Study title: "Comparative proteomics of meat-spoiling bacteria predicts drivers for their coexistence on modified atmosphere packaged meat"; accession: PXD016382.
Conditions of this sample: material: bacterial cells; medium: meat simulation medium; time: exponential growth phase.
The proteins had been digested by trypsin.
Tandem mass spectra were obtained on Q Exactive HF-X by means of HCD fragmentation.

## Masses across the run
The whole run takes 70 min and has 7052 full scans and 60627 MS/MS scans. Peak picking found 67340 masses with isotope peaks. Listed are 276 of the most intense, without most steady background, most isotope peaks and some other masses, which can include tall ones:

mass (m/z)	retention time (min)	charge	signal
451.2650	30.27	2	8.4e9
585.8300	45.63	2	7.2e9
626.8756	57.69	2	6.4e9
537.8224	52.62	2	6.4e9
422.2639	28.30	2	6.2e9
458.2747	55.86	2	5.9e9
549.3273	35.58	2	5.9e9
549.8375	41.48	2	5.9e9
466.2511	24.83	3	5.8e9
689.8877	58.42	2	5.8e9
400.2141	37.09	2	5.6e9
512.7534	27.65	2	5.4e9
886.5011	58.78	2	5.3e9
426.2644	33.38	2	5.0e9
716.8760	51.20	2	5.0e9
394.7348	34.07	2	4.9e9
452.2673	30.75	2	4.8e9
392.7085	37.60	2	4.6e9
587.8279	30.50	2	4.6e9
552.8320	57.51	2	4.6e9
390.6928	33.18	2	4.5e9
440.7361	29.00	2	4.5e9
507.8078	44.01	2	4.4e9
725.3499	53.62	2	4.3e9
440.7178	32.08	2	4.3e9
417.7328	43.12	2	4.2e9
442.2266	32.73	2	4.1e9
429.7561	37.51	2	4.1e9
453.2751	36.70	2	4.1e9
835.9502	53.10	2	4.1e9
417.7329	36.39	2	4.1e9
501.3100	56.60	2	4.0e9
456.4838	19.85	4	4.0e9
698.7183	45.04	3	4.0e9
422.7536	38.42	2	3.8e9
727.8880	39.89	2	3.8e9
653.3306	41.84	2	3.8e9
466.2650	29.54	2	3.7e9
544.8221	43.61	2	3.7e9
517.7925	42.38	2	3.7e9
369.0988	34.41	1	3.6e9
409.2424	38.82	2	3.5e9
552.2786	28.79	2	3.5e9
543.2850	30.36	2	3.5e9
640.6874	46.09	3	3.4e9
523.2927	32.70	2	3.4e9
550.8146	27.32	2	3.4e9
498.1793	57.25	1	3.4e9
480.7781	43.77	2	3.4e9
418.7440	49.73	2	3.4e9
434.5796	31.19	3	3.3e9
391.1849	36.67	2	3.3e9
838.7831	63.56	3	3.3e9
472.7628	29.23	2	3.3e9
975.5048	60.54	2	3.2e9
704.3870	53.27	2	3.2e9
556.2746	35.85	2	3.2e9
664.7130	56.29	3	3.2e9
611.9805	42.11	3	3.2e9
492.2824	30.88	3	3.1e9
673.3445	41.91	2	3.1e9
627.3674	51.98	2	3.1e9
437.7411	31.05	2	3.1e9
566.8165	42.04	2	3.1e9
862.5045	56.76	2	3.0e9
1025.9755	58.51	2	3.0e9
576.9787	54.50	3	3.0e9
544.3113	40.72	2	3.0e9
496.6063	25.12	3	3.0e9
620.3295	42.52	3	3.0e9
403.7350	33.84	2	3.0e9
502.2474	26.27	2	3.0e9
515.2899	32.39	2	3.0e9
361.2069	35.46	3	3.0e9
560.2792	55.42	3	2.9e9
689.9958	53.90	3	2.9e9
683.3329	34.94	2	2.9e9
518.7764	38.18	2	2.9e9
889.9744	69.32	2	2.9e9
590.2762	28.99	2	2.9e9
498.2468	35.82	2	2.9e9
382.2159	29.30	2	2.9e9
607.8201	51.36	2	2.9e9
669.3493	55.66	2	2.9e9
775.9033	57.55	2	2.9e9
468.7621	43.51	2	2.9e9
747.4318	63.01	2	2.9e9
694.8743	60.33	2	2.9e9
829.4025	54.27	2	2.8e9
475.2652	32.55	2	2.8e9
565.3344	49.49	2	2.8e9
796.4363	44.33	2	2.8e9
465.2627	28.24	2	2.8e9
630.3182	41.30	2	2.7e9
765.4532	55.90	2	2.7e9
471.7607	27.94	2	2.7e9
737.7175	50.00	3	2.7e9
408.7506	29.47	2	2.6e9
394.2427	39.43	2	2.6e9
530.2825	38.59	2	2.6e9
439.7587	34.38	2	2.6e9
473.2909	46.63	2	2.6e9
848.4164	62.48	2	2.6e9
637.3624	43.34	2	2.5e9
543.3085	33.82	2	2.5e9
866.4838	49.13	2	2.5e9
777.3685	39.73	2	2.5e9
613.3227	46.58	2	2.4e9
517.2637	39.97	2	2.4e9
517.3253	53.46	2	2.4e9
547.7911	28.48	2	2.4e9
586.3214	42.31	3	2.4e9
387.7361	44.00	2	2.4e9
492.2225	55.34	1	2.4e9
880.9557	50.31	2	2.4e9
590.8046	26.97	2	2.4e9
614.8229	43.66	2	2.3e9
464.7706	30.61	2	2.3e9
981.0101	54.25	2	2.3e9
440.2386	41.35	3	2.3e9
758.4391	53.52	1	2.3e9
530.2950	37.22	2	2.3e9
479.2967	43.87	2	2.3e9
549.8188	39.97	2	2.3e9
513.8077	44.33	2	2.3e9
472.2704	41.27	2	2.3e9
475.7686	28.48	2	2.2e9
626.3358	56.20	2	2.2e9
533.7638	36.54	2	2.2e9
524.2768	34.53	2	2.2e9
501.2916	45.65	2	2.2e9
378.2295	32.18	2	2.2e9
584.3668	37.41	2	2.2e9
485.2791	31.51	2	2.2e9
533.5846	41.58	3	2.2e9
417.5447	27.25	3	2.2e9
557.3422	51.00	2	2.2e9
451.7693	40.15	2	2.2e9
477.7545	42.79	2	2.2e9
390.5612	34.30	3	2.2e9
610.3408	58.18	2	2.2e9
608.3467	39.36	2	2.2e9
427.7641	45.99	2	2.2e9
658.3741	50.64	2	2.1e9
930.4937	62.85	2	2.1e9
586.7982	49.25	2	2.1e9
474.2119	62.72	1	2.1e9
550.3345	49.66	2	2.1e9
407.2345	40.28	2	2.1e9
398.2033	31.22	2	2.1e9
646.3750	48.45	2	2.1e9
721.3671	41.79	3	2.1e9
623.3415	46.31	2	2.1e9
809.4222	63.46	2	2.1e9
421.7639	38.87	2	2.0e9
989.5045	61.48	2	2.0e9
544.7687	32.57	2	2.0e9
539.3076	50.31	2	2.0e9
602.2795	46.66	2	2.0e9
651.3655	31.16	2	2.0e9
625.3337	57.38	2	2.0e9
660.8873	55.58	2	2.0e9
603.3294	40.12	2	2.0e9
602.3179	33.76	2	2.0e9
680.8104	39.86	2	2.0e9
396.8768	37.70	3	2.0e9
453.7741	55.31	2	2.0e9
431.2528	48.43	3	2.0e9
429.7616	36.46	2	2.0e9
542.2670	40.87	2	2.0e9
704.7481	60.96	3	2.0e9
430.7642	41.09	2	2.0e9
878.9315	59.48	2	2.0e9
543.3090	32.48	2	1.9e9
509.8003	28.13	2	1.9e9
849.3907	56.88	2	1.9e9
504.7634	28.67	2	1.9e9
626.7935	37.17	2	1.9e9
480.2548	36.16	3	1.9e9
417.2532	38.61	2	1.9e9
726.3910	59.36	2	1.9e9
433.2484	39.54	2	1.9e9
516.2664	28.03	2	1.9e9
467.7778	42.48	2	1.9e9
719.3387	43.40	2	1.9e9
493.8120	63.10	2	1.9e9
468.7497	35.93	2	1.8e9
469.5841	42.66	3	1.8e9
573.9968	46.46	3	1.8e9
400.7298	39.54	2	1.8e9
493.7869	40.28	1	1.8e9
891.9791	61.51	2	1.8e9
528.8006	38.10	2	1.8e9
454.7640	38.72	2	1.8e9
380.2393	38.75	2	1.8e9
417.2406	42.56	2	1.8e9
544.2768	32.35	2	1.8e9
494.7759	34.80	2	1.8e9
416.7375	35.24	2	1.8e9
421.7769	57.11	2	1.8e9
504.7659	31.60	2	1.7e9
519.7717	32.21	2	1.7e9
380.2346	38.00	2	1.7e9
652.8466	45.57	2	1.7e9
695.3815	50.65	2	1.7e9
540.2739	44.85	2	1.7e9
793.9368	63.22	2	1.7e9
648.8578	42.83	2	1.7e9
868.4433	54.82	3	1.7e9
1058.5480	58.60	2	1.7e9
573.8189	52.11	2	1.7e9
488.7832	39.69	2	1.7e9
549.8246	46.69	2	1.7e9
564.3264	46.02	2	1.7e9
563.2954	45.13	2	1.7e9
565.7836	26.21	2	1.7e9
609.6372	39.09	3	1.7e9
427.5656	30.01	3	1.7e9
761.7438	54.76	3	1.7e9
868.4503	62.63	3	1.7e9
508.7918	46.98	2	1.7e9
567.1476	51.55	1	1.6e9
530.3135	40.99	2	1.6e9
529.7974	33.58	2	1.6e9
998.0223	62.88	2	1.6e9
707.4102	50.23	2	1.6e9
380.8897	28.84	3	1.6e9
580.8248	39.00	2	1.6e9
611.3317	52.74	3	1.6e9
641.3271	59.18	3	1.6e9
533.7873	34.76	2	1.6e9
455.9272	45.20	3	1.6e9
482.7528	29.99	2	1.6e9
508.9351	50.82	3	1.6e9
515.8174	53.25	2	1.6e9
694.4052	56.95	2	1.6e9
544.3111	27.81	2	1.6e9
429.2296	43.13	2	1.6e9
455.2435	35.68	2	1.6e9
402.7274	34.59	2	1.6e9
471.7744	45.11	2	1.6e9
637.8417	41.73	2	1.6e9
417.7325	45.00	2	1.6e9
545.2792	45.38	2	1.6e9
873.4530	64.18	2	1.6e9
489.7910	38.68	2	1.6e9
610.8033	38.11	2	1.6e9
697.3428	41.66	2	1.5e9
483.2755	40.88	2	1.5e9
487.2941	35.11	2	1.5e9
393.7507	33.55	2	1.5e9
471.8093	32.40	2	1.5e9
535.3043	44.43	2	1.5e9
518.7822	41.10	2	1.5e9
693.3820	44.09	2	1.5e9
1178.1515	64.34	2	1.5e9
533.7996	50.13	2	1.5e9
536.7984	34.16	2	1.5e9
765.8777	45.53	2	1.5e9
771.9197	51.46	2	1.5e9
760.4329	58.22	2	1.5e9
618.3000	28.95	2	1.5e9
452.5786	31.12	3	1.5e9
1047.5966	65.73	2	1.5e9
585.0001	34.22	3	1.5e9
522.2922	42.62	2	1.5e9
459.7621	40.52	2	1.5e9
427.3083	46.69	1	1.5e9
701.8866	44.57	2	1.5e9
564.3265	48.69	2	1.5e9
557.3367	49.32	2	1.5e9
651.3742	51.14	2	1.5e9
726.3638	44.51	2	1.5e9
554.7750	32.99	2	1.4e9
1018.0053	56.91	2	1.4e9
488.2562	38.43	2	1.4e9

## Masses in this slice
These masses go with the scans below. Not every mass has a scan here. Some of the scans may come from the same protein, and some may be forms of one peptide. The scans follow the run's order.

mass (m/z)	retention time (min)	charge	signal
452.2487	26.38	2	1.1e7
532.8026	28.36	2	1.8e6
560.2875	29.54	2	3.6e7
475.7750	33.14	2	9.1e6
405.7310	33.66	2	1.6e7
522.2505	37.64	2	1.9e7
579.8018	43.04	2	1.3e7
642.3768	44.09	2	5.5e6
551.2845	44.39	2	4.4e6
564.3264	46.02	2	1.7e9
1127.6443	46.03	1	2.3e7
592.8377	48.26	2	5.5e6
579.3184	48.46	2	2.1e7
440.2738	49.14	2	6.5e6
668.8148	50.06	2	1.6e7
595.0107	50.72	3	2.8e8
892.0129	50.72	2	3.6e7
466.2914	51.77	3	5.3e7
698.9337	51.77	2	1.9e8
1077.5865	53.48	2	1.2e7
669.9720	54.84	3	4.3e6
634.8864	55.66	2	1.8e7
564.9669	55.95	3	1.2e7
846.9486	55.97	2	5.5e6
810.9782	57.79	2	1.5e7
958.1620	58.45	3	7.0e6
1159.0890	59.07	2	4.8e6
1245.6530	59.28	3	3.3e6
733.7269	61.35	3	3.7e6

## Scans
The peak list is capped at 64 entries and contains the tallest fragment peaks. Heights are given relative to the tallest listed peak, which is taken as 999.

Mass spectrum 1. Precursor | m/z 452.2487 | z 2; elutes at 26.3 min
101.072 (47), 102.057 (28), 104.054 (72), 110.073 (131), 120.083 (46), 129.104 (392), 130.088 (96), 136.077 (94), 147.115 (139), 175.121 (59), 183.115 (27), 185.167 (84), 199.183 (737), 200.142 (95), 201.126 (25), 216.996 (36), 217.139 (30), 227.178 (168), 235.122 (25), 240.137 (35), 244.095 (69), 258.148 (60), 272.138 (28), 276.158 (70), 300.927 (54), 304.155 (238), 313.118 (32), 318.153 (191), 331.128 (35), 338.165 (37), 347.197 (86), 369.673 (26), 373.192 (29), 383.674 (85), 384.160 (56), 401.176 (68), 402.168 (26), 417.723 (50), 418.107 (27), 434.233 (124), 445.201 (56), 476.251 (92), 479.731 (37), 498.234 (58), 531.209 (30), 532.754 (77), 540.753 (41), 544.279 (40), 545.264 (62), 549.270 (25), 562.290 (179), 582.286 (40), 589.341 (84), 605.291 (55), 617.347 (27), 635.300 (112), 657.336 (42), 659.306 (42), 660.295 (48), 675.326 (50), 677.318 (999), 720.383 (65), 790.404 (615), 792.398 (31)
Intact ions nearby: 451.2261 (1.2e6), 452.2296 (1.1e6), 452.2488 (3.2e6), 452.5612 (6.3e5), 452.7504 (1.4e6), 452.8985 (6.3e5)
Matches:
1. ILDQSAEK | 99%
Source protein: Small ribosomal subunit protein uS10 (rpsJ, A0AB35G0E5)
Explained peaks:
101.072 imm Q
102.057 imm E
129.104 y1-H2O
130.088 y1-NH3
147.115 y1
199.183 a2
227.178 b2
244.095 internal DQ
258.148 y2-H2O
276.158 y2
313.118 internal DQS-H2O
331.128 internal DQS
347.197 y3
402.168 internal DQSA
434.233 y4
544.279 y5-H2O
545.264 y5-NH3
562.290 y5
659.306 y6-H2O
660.295 y6-NH3
677.318 y6
790.404 y7
Looks chimeric with: DREPHMLSGGQK/3 at m/z 452.23, with b2 272.138, y5 476.251, b4 498.234, y6 589.341, b5 635.300, y7 720.383

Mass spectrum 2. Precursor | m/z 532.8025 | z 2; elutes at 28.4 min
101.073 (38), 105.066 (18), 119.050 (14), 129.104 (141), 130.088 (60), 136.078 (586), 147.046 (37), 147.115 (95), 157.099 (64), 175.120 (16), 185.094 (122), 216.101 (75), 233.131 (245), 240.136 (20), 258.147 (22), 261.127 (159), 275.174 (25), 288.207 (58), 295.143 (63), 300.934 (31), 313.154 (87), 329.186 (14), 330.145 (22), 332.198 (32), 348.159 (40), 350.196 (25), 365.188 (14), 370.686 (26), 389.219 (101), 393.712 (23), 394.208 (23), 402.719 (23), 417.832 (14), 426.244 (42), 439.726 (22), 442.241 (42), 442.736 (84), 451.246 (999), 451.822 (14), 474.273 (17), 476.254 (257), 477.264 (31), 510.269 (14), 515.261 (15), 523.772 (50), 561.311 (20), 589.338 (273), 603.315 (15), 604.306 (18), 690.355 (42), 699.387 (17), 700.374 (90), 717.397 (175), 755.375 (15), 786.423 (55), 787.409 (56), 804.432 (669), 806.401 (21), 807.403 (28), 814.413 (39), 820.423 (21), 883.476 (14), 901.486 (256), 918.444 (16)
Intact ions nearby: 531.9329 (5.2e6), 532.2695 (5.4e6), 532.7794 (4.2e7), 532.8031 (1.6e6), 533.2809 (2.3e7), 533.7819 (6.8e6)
Matches:
1. IFLSQQSNK | 55%
Source protein: Rrf2 family transcriptional regulator (KIJ07_01155, A0ABS7V1P6), if the peptide is right
Explained peaks:
101.073 imm Q
129.104 y1-H2O
130.088 y1-NH3
147.115 y1
329.186 internal LSQ
330.145 internal QSN
393.712 y7-H2O^2
394.208 y7-NH3^2
402.719 y7^2
476.254 y4
589.338 b5
604.306 y5
699.387 b6-H2O
700.374 b6-NH3
717.397 b6
786.423 b7-H2O
787.409 b7-NH3
804.432 b7
Looks chimeric with: YPSQLSGGQK/2 at m/z 532.78, with b2 261.127, y2 275.174, y3 332.198, b3 348.159, y4 389.219, y9 901.486, b9 918.444

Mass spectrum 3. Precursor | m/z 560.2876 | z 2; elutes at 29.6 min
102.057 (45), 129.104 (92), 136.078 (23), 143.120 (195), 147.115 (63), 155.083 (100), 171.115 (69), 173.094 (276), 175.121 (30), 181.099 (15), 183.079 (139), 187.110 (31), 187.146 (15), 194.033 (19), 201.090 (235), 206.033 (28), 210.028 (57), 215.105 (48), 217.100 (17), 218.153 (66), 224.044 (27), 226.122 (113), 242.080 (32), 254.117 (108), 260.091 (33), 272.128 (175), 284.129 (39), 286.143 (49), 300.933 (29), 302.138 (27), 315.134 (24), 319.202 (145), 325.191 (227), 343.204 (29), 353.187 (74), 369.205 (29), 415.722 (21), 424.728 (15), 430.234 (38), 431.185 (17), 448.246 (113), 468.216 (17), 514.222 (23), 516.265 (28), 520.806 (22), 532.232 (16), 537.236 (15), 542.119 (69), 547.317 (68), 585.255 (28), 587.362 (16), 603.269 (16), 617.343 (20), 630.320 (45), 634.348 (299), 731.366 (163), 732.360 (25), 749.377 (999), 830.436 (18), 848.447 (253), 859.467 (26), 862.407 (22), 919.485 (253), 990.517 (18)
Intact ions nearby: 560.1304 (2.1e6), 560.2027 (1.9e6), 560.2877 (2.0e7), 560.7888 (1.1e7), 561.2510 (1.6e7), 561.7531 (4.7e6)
Matches:
1. EAAVDSVETAK | 99%
Source protein: Copper homeostasis protein cutC homolog (KII88_01200, A0AB35FX18)
Explained peaks:
102.057 a1
129.104 y1-H2O
143.120 internal AV-CO
147.115 y1
171.115 internal AV
173.094 a2
183.079 b2-H2O
187.110 internal SV
201.090 b2
215.105 internal VD
218.153 y2
254.117 b3-H2O
272.128 b3
284.129 internal VDS-H2O
286.143 internal AVD
302.138 internal VDS
319.202 y3
353.187 b4-H2O
415.722 y8-H2O^2
424.728 y8^2
430.234 y4-H2O
431.185 internal DSVE
448.246 y4
468.216 b5-H2O
547.317 y5
634.348 y6
731.366 y7-H2O
749.377 y7
830.436 y8-H2O
848.447 y8
919.485 y9
990.517 y10

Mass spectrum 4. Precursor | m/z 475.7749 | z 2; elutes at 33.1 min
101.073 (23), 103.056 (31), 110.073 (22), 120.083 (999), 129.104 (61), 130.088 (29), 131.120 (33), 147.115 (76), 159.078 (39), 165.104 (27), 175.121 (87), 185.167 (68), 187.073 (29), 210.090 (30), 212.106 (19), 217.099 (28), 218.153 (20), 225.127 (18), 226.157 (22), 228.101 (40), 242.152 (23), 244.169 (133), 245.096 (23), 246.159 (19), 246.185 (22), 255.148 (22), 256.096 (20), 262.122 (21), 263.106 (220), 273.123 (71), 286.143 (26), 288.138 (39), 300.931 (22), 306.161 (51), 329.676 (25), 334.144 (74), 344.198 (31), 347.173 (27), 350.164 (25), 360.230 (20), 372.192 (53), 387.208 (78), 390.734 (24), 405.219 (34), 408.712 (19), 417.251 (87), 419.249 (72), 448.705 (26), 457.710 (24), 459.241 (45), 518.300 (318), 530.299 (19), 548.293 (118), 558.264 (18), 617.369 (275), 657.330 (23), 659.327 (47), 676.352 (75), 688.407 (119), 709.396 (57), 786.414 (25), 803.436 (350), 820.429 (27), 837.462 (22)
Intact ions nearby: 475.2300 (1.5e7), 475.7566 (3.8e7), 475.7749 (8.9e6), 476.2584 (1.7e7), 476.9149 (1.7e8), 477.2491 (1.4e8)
Matches:
1. LQNYTIAK | 90%
Source protein: Rrf2 family transcriptional regulator (KIJ07_01155, A0ABS7V1P6)
Explained peaks:
101.073 imm Q
129.104 y1-H2O
130.088 y1-NH3
147.115 y1
218.153 y2
225.127 b2-NH3
242.152 b2
709.396 y6
820.429 y7-NH3
837.462 y7
Looks chimeric with: FNAVTGNVK/2 at m/z 475.27, with y2 246.185, b2 262.122, y3 360.230, y4 417.251, y5 518.300, y6 617.369, y7 688.407

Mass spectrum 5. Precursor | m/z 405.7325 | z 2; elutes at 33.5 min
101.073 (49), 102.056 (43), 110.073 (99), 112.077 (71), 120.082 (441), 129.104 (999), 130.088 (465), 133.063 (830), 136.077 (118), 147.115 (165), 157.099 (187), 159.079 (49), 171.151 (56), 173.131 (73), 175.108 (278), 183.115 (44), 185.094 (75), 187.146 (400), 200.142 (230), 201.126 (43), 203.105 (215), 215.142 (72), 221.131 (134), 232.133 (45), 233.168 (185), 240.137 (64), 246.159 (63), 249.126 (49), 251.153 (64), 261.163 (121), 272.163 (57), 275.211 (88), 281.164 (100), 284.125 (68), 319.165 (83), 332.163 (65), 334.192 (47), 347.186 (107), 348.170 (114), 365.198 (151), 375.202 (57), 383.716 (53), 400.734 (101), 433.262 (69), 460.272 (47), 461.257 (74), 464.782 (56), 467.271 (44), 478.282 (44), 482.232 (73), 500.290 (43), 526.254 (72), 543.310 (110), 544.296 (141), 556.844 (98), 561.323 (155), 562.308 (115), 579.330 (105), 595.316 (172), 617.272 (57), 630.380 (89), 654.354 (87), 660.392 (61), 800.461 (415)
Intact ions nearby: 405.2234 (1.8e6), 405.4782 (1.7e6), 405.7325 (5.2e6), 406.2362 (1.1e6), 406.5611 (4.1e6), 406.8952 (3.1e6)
Matches:
1. QVHITVN | 55%
Source protein: Rrf2 family transcriptional regulator (KIJ07_01155, A0ABS7V1P6), if the peptide is right
Explained peaks:
101.073 a1
110.073 imm H
133.063 y1
200.142 a2
232.133 y2
281.164 b5-H2O^2
347.186 b3-H2O
348.170 b3-NH3
365.198 b3
460.272 b4-H2O
461.257 b4-NH3
478.282 b4
561.323 b5-H2O
562.308 b5-NH3
579.330 b5
660.392 b6-H2O

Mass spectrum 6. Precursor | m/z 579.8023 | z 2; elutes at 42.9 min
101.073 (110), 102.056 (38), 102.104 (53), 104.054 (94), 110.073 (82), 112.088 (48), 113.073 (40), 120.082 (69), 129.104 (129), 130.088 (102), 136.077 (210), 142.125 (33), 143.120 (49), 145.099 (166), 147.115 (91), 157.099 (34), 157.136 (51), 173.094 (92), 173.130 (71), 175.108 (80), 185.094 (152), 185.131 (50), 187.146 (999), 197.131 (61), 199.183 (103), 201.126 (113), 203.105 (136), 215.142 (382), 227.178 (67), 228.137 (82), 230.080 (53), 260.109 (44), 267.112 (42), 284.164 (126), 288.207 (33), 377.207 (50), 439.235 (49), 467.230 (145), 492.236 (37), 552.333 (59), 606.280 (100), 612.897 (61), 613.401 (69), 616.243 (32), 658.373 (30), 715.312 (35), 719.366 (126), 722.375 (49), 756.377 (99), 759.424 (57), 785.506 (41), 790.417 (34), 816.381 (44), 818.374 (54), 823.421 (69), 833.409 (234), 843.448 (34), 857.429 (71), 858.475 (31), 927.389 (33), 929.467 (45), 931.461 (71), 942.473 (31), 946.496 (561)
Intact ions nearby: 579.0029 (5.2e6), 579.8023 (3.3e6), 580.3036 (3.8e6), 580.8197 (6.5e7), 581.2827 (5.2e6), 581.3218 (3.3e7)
Matches: no peptide assigned

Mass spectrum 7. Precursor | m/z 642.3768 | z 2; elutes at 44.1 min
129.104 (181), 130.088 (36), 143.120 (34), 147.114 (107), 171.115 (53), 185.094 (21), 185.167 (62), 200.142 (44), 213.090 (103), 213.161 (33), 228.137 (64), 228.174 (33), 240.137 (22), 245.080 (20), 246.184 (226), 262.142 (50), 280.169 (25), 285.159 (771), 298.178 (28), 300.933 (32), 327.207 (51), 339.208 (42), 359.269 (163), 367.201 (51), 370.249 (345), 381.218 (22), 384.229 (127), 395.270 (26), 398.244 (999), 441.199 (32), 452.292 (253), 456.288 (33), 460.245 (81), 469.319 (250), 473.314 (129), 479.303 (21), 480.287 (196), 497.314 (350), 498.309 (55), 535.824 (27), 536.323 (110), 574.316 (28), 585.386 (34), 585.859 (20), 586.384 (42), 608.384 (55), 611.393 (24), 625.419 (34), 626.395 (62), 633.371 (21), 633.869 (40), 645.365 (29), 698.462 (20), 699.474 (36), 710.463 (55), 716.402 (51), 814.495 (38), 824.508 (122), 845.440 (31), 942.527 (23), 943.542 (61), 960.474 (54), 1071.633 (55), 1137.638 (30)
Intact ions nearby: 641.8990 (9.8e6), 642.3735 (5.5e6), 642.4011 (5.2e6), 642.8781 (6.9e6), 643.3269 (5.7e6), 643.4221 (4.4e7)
Matches:
1. RLIDIVNPTDK | 90%
Source protein: Small ribosomal subunit protein uS10 (rpsJ, A0AB35G0E5)
Explained peaks:
129.104 y1-H2O
130.088 y1-NH3
147.114 y1
262.142 y2
460.245 y4
498.309 b4
611.393 b5
633.371 parent-H2O^2
633.869 parent-NH3^2
710.463 b6
824.508 b7
1137.638 b10

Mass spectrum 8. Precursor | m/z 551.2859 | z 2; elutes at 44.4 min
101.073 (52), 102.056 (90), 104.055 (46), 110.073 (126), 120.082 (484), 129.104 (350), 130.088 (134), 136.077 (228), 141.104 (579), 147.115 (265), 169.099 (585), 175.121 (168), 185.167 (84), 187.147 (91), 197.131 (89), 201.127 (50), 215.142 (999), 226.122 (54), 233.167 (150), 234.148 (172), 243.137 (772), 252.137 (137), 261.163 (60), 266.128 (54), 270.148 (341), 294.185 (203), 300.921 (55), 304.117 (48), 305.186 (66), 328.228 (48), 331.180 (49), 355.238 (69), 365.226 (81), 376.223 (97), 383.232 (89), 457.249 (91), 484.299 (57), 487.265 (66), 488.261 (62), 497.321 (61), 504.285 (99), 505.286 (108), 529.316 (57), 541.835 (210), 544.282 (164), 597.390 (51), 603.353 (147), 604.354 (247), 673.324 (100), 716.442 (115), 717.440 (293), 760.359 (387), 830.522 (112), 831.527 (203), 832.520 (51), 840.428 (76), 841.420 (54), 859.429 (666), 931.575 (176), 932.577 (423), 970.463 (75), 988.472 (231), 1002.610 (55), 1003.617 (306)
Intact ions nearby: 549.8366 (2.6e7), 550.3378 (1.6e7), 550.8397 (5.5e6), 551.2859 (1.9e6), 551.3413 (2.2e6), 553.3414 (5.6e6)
Matches:
1. LEVSESYFK | 99%
Source protein: Rrf2 family transcriptional regulator (KIJ07_01155, A0ABS7V1P6)
Explained peaks:
102.056 imm E
120.082 imm F
129.104 y1-H2O
130.088 y1-NH3
136.077 imm Y
147.115 y1
215.142 a2
243.137 b2
294.185 y2
304.117 internal SES
457.249 y3
544.282 y4
673.324 y5
760.359 y6
841.420 y7-H2O
859.429 y7
970.463 y8-H2O
988.472 y8

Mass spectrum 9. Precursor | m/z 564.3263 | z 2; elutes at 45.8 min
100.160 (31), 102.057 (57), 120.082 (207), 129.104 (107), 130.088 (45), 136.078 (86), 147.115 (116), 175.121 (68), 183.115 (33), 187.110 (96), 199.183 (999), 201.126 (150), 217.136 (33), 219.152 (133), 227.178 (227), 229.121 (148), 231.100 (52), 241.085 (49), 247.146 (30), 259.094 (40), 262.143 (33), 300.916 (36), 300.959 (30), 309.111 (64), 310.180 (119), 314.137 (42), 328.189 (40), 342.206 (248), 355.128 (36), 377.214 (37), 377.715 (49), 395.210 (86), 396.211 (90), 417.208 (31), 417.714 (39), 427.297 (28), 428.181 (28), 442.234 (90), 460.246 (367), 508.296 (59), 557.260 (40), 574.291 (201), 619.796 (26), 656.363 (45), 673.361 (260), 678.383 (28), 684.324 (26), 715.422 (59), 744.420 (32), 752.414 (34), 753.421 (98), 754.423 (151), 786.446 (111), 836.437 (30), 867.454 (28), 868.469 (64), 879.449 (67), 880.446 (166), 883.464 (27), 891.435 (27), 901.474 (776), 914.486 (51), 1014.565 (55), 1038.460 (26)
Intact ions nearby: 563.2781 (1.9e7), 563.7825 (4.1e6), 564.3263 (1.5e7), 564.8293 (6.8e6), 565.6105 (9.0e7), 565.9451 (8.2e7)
Against scan 7, the neutral mass is about 156.10 Da lighter. Recurring here: that scan's y1, y2 and y4. Shifted by that mass: that scan's b4 to 342.206 (b3 here).
Matches:
1. LIDIVNPTDK | 99%
Source protein: Small ribosomal subunit protein uS10 (rpsJ, A0AB35G0E5)
Explained peaks:
129.104 y1-H2O
130.088 y1-NH3
147.115 y1
199.183 a2
201.126 internal ID-CO
227.178 b2
229.121 internal ID
262.143 y2
314.137 internal PTD
328.189 internal DIV
342.206 b3
428.181 internal NPTD
442.234 y4-H2O
460.246 y4
557.260 y5-NH3
574.291 y5
673.361 y6
786.446 y7
883.464 y8-H2O
901.474 y8
1014.565 y9

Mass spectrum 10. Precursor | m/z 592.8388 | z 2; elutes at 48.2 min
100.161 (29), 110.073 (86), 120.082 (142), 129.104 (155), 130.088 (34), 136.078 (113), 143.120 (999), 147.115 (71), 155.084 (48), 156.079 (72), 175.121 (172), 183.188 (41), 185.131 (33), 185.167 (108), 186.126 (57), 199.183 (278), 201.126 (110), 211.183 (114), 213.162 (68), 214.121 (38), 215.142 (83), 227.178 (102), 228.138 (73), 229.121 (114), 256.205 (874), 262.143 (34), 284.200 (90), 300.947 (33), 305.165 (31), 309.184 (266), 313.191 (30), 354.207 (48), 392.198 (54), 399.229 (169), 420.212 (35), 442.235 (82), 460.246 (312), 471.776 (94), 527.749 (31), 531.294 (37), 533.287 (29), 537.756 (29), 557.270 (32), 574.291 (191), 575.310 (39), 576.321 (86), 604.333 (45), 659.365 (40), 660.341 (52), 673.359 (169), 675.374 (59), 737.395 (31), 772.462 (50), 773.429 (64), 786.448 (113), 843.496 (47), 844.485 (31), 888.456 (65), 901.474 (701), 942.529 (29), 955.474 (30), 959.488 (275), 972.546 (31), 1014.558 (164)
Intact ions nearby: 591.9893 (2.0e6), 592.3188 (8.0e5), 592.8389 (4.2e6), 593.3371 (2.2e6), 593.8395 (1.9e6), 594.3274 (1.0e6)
Against scan 9, this peptide measures about 57.03 Da heavier. Shared peaks include that scan's y1, y2, y4, y5, y6, y7, y8 and y9. Moved by the same mass: that scan's b2 to 284.200, b3 to 399.229.
Matches:
1. (+57.02)-LIDIVNPTDK | 85%
Source protein: Small ribosomal subunit protein uS10 (rpsJ, A0AB35G0E5)
Explained peaks:
129.104 y1-H2O
130.088 y1-NH3
143.120 a1
147.115 y1
185.167 internal IV-CO
186.126 internal VN-CO
201.126 internal ID-CO
213.162 internal IV
214.121 internal VN
229.121 internal ID
256.205 a2
262.143 y2
284.200 b2
399.229 b3
442.235 y4-H2O
460.246 y4
574.291 y5
673.359 y6
786.448 y7
901.474 y8
1014.558 y9

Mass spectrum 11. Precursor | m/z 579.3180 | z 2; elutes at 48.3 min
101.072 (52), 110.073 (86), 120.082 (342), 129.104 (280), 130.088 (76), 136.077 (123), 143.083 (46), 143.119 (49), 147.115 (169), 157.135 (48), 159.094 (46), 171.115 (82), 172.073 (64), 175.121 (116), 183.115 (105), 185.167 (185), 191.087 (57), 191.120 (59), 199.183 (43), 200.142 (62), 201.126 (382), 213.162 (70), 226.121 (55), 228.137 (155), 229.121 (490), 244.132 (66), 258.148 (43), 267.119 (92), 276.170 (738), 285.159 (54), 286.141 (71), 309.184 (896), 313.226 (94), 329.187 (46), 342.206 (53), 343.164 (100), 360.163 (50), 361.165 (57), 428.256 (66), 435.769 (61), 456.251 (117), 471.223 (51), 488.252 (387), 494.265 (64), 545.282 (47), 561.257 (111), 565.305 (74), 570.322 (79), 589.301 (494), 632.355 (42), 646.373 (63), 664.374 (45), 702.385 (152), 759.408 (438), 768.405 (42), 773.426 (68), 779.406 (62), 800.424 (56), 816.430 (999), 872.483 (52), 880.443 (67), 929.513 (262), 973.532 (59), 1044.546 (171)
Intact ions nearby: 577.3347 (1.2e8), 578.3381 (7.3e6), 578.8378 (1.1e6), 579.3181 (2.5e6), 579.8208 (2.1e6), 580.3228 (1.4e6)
Matches:
1. LDLGGLTPDTR | 99%
Source protein: Copper homeostasis protein cutC homolog (KII88_01200, A0AB35FX18)
Explained peaks:
143.119 internal LG-CO
171.115 internal LG
175.121 y1
201.126 a2
228.137 internal LGG
229.121 b2
276.170 y2
286.141 internal DLG
329.187 internal GGLT
342.206 b3
343.164 internal DLGG
428.256 a5
456.251 b5
471.223 y4-NH3
488.252 y4
589.301 y5
702.385 y6
759.408 y7
816.430 y8
929.513 y9
1044.546 y10

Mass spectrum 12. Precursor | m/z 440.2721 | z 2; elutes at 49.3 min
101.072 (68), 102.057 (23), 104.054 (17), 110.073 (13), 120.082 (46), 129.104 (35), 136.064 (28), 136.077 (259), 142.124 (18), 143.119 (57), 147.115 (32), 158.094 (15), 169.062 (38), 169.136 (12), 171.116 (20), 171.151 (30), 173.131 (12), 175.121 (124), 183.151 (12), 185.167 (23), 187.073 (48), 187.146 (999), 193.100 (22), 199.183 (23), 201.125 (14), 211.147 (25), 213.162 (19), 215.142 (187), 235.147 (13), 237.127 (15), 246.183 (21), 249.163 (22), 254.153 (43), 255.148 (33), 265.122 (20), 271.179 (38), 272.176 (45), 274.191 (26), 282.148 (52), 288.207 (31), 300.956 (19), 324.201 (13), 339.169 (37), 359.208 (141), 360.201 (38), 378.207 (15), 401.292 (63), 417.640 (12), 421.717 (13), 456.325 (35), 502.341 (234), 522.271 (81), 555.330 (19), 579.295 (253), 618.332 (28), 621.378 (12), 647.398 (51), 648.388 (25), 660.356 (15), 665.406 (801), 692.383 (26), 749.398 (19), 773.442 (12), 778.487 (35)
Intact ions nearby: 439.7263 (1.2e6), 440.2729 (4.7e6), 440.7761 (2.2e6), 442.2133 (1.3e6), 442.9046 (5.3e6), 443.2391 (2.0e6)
Matches:
1. TLYTILR | 90%
Source protein: Small ribosomal subunit protein uS10 (rpsJ, A0AB35G0E5)
Explained peaks:
136.077 imm Y
158.094 y1-NH3
175.121 y1
187.146 a2
215.142 b2
237.127 internal YT-CO
265.122 internal YT
271.179 y2-NH3
288.207 y2
324.201 y5-H2O^2
378.207 b3
401.292 y3
502.341 y4
647.398 y5-H2O
665.406 y5
778.487 y6

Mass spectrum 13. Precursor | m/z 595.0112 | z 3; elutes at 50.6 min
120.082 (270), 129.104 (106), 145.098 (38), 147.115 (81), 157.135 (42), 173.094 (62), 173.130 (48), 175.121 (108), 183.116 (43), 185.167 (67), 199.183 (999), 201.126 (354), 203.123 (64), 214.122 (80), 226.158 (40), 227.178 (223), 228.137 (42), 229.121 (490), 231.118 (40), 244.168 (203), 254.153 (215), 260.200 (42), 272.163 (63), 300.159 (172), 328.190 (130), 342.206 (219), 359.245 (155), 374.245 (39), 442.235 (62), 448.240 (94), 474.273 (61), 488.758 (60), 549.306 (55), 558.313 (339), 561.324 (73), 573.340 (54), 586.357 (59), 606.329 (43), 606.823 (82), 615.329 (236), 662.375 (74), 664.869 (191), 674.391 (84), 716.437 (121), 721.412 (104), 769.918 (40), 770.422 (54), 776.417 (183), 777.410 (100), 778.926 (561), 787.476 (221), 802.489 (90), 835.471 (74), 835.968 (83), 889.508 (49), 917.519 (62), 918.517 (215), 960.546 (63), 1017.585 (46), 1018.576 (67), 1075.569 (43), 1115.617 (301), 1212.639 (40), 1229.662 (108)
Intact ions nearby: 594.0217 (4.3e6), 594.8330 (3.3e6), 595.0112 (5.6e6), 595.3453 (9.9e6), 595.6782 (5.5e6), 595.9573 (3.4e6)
Compared with scan 9, this peptide measures about 655.37 Da heavier. Shared peaks include that scan's b2 and b3. Shifted by that mass: that scan's y1 to 802.489 (y7 here), y2 to 917.519 (y8 here), y4 to 1115.617 (y10 here), y5 to 1229.662 (y11 here).
Matches:
1. LIDIVNPTDKTVDALR | 99%
Source protein: Small ribosomal subunit protein uS10 (rpsJ, A0AB35G0E5)
Explained peaks:
173.130 internal TV-CO
175.121 y1
183.116 internal TV-H2O
199.183 a2
201.126 internal TV
214.122 internal VN
227.178 b2
229.121 internal ID
300.159 internal DAL
328.190 internal DIV
342.206 b3
359.245 y3
442.235 internal DIVN
474.273 y4
549.306 y10-H2O^2
558.313 y10^2
573.340 y5
606.329 y11-H2O^2
606.823 y11-NH3^2
615.329 y11^2
664.869 y12^2
674.391 y6
721.412 y13^2
769.918 y14-H2O^2
770.422 y14-H2O^2 M+1
778.926 y14^2
802.489 y7
835.471 y15^2
835.968 y15^2 M+1
917.519 y8
1115.617 y10
1212.639 y11-NH3
1229.662 y11

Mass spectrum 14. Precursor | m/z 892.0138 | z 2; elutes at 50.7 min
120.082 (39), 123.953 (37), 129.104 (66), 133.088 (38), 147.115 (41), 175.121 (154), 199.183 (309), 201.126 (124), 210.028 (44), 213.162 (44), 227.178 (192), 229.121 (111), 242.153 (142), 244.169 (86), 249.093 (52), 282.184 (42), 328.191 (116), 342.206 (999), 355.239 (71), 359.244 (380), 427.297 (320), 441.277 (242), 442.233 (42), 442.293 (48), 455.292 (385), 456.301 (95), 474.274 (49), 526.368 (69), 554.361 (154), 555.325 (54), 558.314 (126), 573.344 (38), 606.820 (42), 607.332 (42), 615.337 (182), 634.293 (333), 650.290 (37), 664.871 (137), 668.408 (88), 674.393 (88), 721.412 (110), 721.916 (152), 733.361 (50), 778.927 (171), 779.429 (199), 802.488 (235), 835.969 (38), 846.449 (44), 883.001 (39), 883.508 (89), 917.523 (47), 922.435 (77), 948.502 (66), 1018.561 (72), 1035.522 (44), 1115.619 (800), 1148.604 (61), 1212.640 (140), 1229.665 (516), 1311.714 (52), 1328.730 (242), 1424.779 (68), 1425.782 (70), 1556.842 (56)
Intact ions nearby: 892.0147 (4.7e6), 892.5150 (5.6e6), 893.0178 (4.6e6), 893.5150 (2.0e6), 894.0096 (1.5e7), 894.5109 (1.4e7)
Same neutral mass as scan 13, in a different charge state and at about the same time. Recurring here: scan 13's y8, y10, y10^2, y11, y11^2, y12^2, y13^2 and y14^2.
Matches:
1. LIDIVNPTDKTVDALR | 99%
Source protein: Small ribosomal subunit protein uS10 (rpsJ, A0AB35G0E5)
Explained peaks:
175.121 y1
199.183 a2
201.126 internal TV
213.162 internal IV
227.178 b2
229.121 internal ID
328.191 internal DIV
342.206 b3
359.244 y3
427.297 a4
441.277 internal IDIV
442.233 internal DIVN
455.292 b4
474.274 y4
526.368 a5
554.361 b5
555.325 b10^2
558.314 y10^2
573.344 y5
606.820 y11-NH3^2
615.337 y11^2
664.871 y12^2
668.408 b6
674.393 y6
721.412 y13^2
721.916 y13^2 M+1
778.927 y14^2
779.429 y14^2 M+1
802.488 y7
883.001 parent-H2O^2
883.508 parent-NH3^2
917.523 y8
1018.561 y9
1115.619 y10
1212.640 y11-NH3
1229.665 y11
1311.714 y12-NH3
1328.730 y12
1424.779 b13
1425.782 b13 M+1
1556.842 y14

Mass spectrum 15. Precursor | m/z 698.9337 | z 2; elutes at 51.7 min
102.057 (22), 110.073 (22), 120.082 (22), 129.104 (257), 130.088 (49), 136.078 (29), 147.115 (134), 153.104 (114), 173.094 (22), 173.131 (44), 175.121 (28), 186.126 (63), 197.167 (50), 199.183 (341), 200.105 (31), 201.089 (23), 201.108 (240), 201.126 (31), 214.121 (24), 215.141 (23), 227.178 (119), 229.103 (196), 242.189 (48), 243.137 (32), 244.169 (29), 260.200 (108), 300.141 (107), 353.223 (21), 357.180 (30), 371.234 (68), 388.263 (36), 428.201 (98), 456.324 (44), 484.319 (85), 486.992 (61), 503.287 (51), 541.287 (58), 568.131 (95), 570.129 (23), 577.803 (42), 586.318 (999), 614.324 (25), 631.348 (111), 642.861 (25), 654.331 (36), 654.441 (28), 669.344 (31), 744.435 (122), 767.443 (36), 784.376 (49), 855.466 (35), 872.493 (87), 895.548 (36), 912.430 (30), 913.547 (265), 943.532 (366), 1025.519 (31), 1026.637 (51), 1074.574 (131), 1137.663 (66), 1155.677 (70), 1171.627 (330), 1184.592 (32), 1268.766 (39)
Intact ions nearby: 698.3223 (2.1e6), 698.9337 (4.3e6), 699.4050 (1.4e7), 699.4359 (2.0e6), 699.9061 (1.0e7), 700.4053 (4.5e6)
Matches:
1. KLELPSGVAIEIK | 99%
Source protein: Small ribosomal subunit protein uS10 (rpsJ, A0AB35G0E5)
Explained peaks:
102.057 imm E
129.104 y1-H2O
130.088 y1-NH3
147.115 y1
242.189 b2
260.200 y2
353.223 b3-H2O
371.234 b3
456.324 a4
484.319 b4
913.547 y9
1026.637 y10
1137.663 b11
1155.677 y11
1268.766 y12

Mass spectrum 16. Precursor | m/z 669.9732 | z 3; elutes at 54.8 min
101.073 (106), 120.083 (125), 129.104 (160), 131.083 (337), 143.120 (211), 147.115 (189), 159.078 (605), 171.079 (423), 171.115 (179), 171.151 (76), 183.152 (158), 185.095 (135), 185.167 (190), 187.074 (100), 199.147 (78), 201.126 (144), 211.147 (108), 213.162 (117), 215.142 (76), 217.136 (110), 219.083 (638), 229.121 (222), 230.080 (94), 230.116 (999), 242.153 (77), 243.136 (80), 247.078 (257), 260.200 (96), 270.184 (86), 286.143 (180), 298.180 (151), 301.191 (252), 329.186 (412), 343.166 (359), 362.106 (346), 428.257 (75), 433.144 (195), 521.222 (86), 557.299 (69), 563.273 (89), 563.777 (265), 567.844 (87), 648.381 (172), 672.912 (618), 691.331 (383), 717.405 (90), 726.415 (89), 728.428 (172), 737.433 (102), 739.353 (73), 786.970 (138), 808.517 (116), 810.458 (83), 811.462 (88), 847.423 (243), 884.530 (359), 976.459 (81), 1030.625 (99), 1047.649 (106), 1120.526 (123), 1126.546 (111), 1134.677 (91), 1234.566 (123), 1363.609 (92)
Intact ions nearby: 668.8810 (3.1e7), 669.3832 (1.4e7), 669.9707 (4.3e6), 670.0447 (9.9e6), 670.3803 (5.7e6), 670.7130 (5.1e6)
Matches: no reliable match

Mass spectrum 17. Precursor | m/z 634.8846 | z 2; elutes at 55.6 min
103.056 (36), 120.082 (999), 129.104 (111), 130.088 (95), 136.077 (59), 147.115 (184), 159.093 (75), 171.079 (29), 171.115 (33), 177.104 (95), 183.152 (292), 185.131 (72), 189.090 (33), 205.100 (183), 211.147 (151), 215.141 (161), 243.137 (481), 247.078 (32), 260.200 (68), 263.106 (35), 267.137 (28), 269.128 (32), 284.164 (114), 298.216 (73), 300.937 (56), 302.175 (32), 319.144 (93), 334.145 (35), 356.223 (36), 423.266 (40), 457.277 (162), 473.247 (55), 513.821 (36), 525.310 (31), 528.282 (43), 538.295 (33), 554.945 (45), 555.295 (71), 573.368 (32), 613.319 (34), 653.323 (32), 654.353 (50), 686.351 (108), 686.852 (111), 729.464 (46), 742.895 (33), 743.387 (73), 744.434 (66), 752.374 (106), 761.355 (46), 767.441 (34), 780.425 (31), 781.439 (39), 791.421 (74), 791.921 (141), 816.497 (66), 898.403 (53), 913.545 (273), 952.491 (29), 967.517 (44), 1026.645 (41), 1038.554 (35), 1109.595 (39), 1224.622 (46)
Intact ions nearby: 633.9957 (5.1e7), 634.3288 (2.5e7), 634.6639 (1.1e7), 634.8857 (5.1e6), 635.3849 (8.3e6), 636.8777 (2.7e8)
Against scan 15, this peptide measures about 128.10 Da lighter. Recurring here: scan 15's y1, y2, y9 and y10. Shifted by that mass: scan 15's b3 to 243.137 (b2 here), b4 to 356.223 (b3 here).
Matches:
1. LELPSGVAIEIK | 99%
Source protein: Small ribosomal subunit protein uS10 (rpsJ, A0AB35G0E5)
Explained peaks:
129.104 y1-H2O
130.088 y1-NH3
147.115 y1
215.141 a2
243.137 b2
260.200 y2
356.223 b3
457.277 y9^2
513.821 y10^2
525.310 internal PSGVAI
573.368 y5
729.464 y7
767.441 b8
816.497 y8
913.545 y9
1026.645 y10

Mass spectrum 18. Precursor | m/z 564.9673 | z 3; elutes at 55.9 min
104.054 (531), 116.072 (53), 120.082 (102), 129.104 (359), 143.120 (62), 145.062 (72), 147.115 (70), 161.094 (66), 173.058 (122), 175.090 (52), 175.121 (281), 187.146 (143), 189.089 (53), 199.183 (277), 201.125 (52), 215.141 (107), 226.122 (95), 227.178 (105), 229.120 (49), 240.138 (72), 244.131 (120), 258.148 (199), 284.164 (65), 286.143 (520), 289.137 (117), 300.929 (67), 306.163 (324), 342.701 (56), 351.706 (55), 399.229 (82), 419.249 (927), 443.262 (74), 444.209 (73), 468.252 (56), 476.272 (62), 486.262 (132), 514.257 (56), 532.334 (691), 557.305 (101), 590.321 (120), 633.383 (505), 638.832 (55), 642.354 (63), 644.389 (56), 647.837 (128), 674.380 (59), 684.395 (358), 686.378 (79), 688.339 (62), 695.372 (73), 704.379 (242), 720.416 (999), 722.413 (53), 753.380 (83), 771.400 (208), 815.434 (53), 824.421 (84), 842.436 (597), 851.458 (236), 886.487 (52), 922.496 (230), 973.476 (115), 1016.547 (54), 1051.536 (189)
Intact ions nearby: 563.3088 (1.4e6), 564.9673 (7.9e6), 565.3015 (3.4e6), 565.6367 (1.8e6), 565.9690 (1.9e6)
Matches:
1. DGLLDKEAMSTLIMR | 99%
Source protein: Copper homeostasis protein cutC homolog (KII88_01200, A0AB35FX18)
Explained peaks:
104.054 imm M
145.062 a2
161.094 internal ST-CO
173.058 b2
175.121 y1
187.146 internal TL-CO
189.089 internal ST
199.183 internal LL-CO
201.125 internal LD-CO
215.141 internal TL
227.178 internal LL
229.120 internal LD
244.131 internal DK
258.148 a3
286.143 b3
289.137 y2-NH3
306.163 y2
351.706 y6-H2O^2
399.229 b4
419.249 y3
486.262 a5
514.257 b5
532.334 y4
590.321 y10^2
633.383 y5
638.832 y11-H2O^2
642.354 b6
647.837 y11^2
695.372 y12-H2O^2
704.379 y12^2
720.416 y6
753.380 b7-H2O
771.400 b7
824.421 b8-H2O
842.436 b8
851.458 y7
922.496 y8
973.476 b9
1051.536 y9

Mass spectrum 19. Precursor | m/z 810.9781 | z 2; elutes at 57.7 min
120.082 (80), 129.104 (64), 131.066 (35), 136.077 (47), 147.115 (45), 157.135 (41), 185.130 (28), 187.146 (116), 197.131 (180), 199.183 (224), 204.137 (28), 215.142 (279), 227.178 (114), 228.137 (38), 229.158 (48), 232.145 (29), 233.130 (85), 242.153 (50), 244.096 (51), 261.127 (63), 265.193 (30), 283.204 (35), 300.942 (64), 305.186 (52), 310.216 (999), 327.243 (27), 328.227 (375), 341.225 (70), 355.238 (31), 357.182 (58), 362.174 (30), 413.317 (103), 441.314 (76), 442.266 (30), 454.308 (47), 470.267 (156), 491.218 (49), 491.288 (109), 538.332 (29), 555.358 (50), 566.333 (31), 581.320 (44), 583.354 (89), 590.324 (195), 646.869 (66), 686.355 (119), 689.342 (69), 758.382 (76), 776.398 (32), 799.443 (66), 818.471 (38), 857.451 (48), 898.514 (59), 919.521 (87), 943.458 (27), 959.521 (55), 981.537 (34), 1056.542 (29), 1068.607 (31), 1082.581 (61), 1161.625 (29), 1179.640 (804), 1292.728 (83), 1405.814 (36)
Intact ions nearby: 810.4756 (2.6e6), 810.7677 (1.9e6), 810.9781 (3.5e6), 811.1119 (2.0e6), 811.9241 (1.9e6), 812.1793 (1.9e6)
Matches:
1. ITILPYTEVVSVTGK as its M+1 isotope | 99%
Source protein: FAD-dependent oxidoreductase (KII88_07195, A0AB35G0K0)
Explained peaks:
129.104 y1-H2O
136.077 imm Y
147.115 y1
187.146 a2
197.131 b2-H2O
199.183 internal IL-CO
204.137 y2
215.142 b2
227.178 internal IL
233.130 internal PY-CO
261.127 internal PY
305.186 y3
310.216 b3-H2O
328.227 b3
362.174 internal PYT
413.317 a4
441.314 b4
491.218 internal PYTE
491.288 y5
581.320 y11-H2O^2
590.324 y11^2
646.869 y12^2
818.471 y8
919.521 y9
1082.581 y10
1161.625 y11-H2O
1179.640 y11
1292.728 y12
1405.814 y13

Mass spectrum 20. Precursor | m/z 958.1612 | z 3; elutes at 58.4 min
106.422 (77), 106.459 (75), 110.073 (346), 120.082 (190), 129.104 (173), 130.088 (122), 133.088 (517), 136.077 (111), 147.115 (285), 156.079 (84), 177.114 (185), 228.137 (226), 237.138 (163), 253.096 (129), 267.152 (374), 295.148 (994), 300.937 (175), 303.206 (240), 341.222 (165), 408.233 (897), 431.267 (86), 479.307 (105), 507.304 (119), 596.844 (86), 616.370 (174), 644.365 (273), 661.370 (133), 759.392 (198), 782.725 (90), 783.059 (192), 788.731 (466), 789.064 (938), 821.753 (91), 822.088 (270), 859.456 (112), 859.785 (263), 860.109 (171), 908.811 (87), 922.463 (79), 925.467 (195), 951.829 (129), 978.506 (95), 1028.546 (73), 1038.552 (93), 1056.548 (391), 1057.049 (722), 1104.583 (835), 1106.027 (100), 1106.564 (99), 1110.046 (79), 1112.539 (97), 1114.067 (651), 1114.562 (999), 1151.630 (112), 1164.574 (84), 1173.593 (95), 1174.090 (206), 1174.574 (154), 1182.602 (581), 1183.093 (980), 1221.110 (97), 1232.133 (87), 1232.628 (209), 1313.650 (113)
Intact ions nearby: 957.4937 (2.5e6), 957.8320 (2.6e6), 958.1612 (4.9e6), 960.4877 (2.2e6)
Matches: unidentified

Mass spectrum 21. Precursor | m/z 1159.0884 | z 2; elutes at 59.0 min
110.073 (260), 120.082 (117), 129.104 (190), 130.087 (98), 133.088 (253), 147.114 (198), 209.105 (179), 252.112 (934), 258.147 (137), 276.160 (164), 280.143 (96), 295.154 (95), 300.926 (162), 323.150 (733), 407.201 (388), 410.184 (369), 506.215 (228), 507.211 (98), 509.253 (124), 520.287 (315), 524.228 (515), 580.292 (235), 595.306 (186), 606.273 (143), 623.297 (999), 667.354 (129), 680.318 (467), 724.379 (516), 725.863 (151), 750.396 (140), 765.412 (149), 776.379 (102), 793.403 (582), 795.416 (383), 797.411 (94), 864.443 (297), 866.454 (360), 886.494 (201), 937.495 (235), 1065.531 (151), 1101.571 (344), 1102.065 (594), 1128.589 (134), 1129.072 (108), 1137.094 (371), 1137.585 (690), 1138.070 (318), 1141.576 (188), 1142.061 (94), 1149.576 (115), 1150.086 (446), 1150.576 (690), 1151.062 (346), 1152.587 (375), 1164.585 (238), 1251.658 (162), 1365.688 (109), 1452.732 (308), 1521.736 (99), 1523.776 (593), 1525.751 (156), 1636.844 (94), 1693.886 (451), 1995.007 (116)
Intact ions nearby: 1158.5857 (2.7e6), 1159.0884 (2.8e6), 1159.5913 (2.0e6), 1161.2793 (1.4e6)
Matches: no confident match

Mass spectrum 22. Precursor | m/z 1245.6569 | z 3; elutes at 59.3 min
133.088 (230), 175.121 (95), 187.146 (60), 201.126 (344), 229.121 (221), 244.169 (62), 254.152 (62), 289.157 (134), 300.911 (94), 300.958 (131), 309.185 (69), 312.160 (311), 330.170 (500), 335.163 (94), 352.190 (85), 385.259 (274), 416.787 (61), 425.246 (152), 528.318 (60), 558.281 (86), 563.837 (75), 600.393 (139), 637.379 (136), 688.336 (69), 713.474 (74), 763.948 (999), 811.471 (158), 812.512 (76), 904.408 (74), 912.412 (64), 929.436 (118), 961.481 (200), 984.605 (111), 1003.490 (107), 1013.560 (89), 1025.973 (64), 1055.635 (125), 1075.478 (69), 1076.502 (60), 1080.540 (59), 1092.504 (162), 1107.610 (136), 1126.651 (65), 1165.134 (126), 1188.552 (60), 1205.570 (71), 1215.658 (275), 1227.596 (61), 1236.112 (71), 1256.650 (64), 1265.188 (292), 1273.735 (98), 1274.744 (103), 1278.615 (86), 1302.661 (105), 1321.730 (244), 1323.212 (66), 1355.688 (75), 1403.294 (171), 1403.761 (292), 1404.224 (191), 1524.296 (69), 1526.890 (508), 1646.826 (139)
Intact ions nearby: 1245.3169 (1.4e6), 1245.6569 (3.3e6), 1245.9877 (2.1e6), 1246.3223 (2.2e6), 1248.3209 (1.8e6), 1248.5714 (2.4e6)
Matches:
1. DITLDENQYIVTDSTGQSNIPGVFAAGDVISKPLR as its M+1 isotope | 99%
Source protein: FAD-dependent oxidoreductase (KII88_07195, A0AB35G0K0)
Explained peaks:
175.121 y1
201.126 a2
229.121 b2
254.152 internal PGV
312.160 b3-H2O
330.170 b3
385.259 y3
425.246 b4-H2O
528.318 y10^2
558.281 b5
563.837 y11^2
600.393 y5
637.379 y12^2
713.474 y6
763.948 y15^2
811.471 y16-H2O^2
912.412 b8-NH3
929.436 b8
984.605 y9
1013.560 y20^2
1055.635 y10
1075.478 b9-NH3
1092.504 b9
1107.610 y22^2
1126.651 y11
1165.134 y23^2
1188.552 b10-NH3
1205.570 b10
1215.658 y24^2
1256.650 y25-NH3^2
1265.188 y25^2
1273.735 y12
1274.744 y12 M+1
1321.730 y26^2
1524.296 y29^2
1526.890 y15

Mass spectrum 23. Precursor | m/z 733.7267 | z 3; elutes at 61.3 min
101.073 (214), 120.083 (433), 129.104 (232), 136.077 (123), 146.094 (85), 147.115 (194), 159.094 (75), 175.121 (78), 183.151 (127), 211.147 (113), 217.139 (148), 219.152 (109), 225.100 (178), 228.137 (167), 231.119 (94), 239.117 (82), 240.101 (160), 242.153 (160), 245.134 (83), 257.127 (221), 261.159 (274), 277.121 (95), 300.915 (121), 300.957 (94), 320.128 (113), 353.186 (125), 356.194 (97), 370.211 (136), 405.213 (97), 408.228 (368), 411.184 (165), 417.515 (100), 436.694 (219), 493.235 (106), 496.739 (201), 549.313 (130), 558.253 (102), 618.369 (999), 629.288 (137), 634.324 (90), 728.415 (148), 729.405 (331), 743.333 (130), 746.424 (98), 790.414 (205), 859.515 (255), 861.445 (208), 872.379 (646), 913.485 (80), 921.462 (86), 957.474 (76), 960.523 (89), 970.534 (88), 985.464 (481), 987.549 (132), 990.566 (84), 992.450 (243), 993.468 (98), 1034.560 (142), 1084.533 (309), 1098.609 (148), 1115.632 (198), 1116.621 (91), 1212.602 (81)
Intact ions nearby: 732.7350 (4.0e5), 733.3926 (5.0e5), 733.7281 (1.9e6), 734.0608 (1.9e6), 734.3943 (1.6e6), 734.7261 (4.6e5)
Matches:
1. SHWFANELVQQLQPIFNK | 99%
Source protein: FAD-dependent oxidoreductase (KII88_07195, A0AB35G0K0)
Explained peaks:
101.073 imm Q
120.083 imm F
129.104 y1-H2O
147.115 y1
159.094 imm W
183.151 internal PI-CO
211.147 internal PI
225.100 b2
228.137 internal VQ
242.153 internal QL
257.127 internal QQ
261.159 y2
356.194 internal VQQ
370.211 internal QQL
408.228 y3
411.184 b3
436.694 b7^2
493.235 b8^2
558.253 b4
618.369 y5
629.288 b5
729.405 y6-NH3
743.333 b6
746.424 y6
859.515 y7
872.379 b7
957.474 a8
985.464 b8
1084.533 b9
1098.609 y9-NH3
1115.632 y9
1212.602 b10

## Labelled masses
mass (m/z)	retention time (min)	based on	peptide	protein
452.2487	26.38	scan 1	ILDQSAEK	rpsJ
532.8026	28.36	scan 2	IFLSQQSNK (uncertain)	Rrf2 family transcriptional regulator (A0ABS7V1P6), if the peptide is right
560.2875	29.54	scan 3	EAAVDSVETAK	Copper homeostasis protein cutC homolog (A0AB35FX18)
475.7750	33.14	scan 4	LQNYTIAK	Rrf2 family transcriptional regulator (A0ABS7V1P6)
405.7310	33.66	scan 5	QVHITVN (uncertain)	Rrf2 family transcriptional regulator (A0ABS7V1P6), if the peptide is right
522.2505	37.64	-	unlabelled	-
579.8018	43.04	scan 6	unlabelled	-
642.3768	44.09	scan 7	RLIDIVNPTDK	rpsJ
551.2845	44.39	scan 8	LEVSESYFK	Rrf2 family transcriptional regulator (A0ABS7V1P6)
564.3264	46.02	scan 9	LIDIVNPTDK	rpsJ
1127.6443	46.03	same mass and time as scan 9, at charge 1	LIDIVNPTDK	rpsJ
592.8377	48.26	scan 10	(+57.02)-LIDIVNPTDK	rpsJ
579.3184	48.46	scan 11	LDLGGLTPDTR	Copper homeostasis protein cutC homolog (A0AB35FX18)
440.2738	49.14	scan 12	TLYTILR	rpsJ
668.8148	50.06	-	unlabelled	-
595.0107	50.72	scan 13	LIDIVNPTDKTVDALR	rpsJ
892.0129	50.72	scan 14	LIDIVNPTDKTVDALR	rpsJ
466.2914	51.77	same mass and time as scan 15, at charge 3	KLELPSGVAIEIK	rpsJ
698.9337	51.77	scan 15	KLELPSGVAIEIK	rpsJ
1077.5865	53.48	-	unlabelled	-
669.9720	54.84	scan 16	unlabelled	-
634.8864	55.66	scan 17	LELPSGVAIEIK	rpsJ
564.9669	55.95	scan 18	DGLLDKEAMSTLIMR	Copper homeostasis protein cutC homolog (A0AB35FX18)
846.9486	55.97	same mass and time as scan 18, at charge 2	DGLLDKEAMSTLIMR	Copper homeostasis protein cutC homolog (A0AB35FX18)
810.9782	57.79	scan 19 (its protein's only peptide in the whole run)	ITILPYTEVVSVTGK as its M+1 isotope	FAD-dependent oxidoreductase (A0AB35G0K0) (rests on one peptide)
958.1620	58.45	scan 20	unlabelled	-
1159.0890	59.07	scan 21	unlabelled	-
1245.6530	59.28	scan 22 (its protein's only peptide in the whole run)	DITLDENQYIVTDSTGQSNIPGVFAAGDVISKPLR as its M+1 isotope	FAD-dependent oxidoreductase (A0AB35G0K0) (rests on one peptide)
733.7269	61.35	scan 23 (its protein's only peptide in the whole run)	SHWFANELVQQLQPIFNK	FAD-dependent oxidoreductase (A0AB35G0K0) (rests on one peptide)

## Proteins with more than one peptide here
- Scans 1, 7, 9, 10, 12, 13, 14, 15 and 17: 7 peptides of Small ribosomal subunit protein uS10 (rpsJ, A0AB35G0E5). These scans cover residues 17-24, 47-53 and 72-101 of its 102 residues.
- Scans 3, 11 and 18: 3 peptides of Copper homeostasis protein cutC homolog (KII88_01200, A0AB35FX18). These scans cover residues 7-17, 33-43 and 100-114 of its 211 residues.
- Scans 4 and 8: 2 peptides of Rrf2 family transcriptional regulator (KIJ07_01155, A0ABS7V1P6). These scans cover residues 35-43 and 138-145 of its 168 residues. Scans 2 and 5 may belong here too.
- Scans 19, 22 and 23: 3 peptides of FAD-dependent oxidoreductase (KII88_07195, A0AB35G0K0). These scans cover residues 197-211, 257-291 and 354-371 of its 558 residues.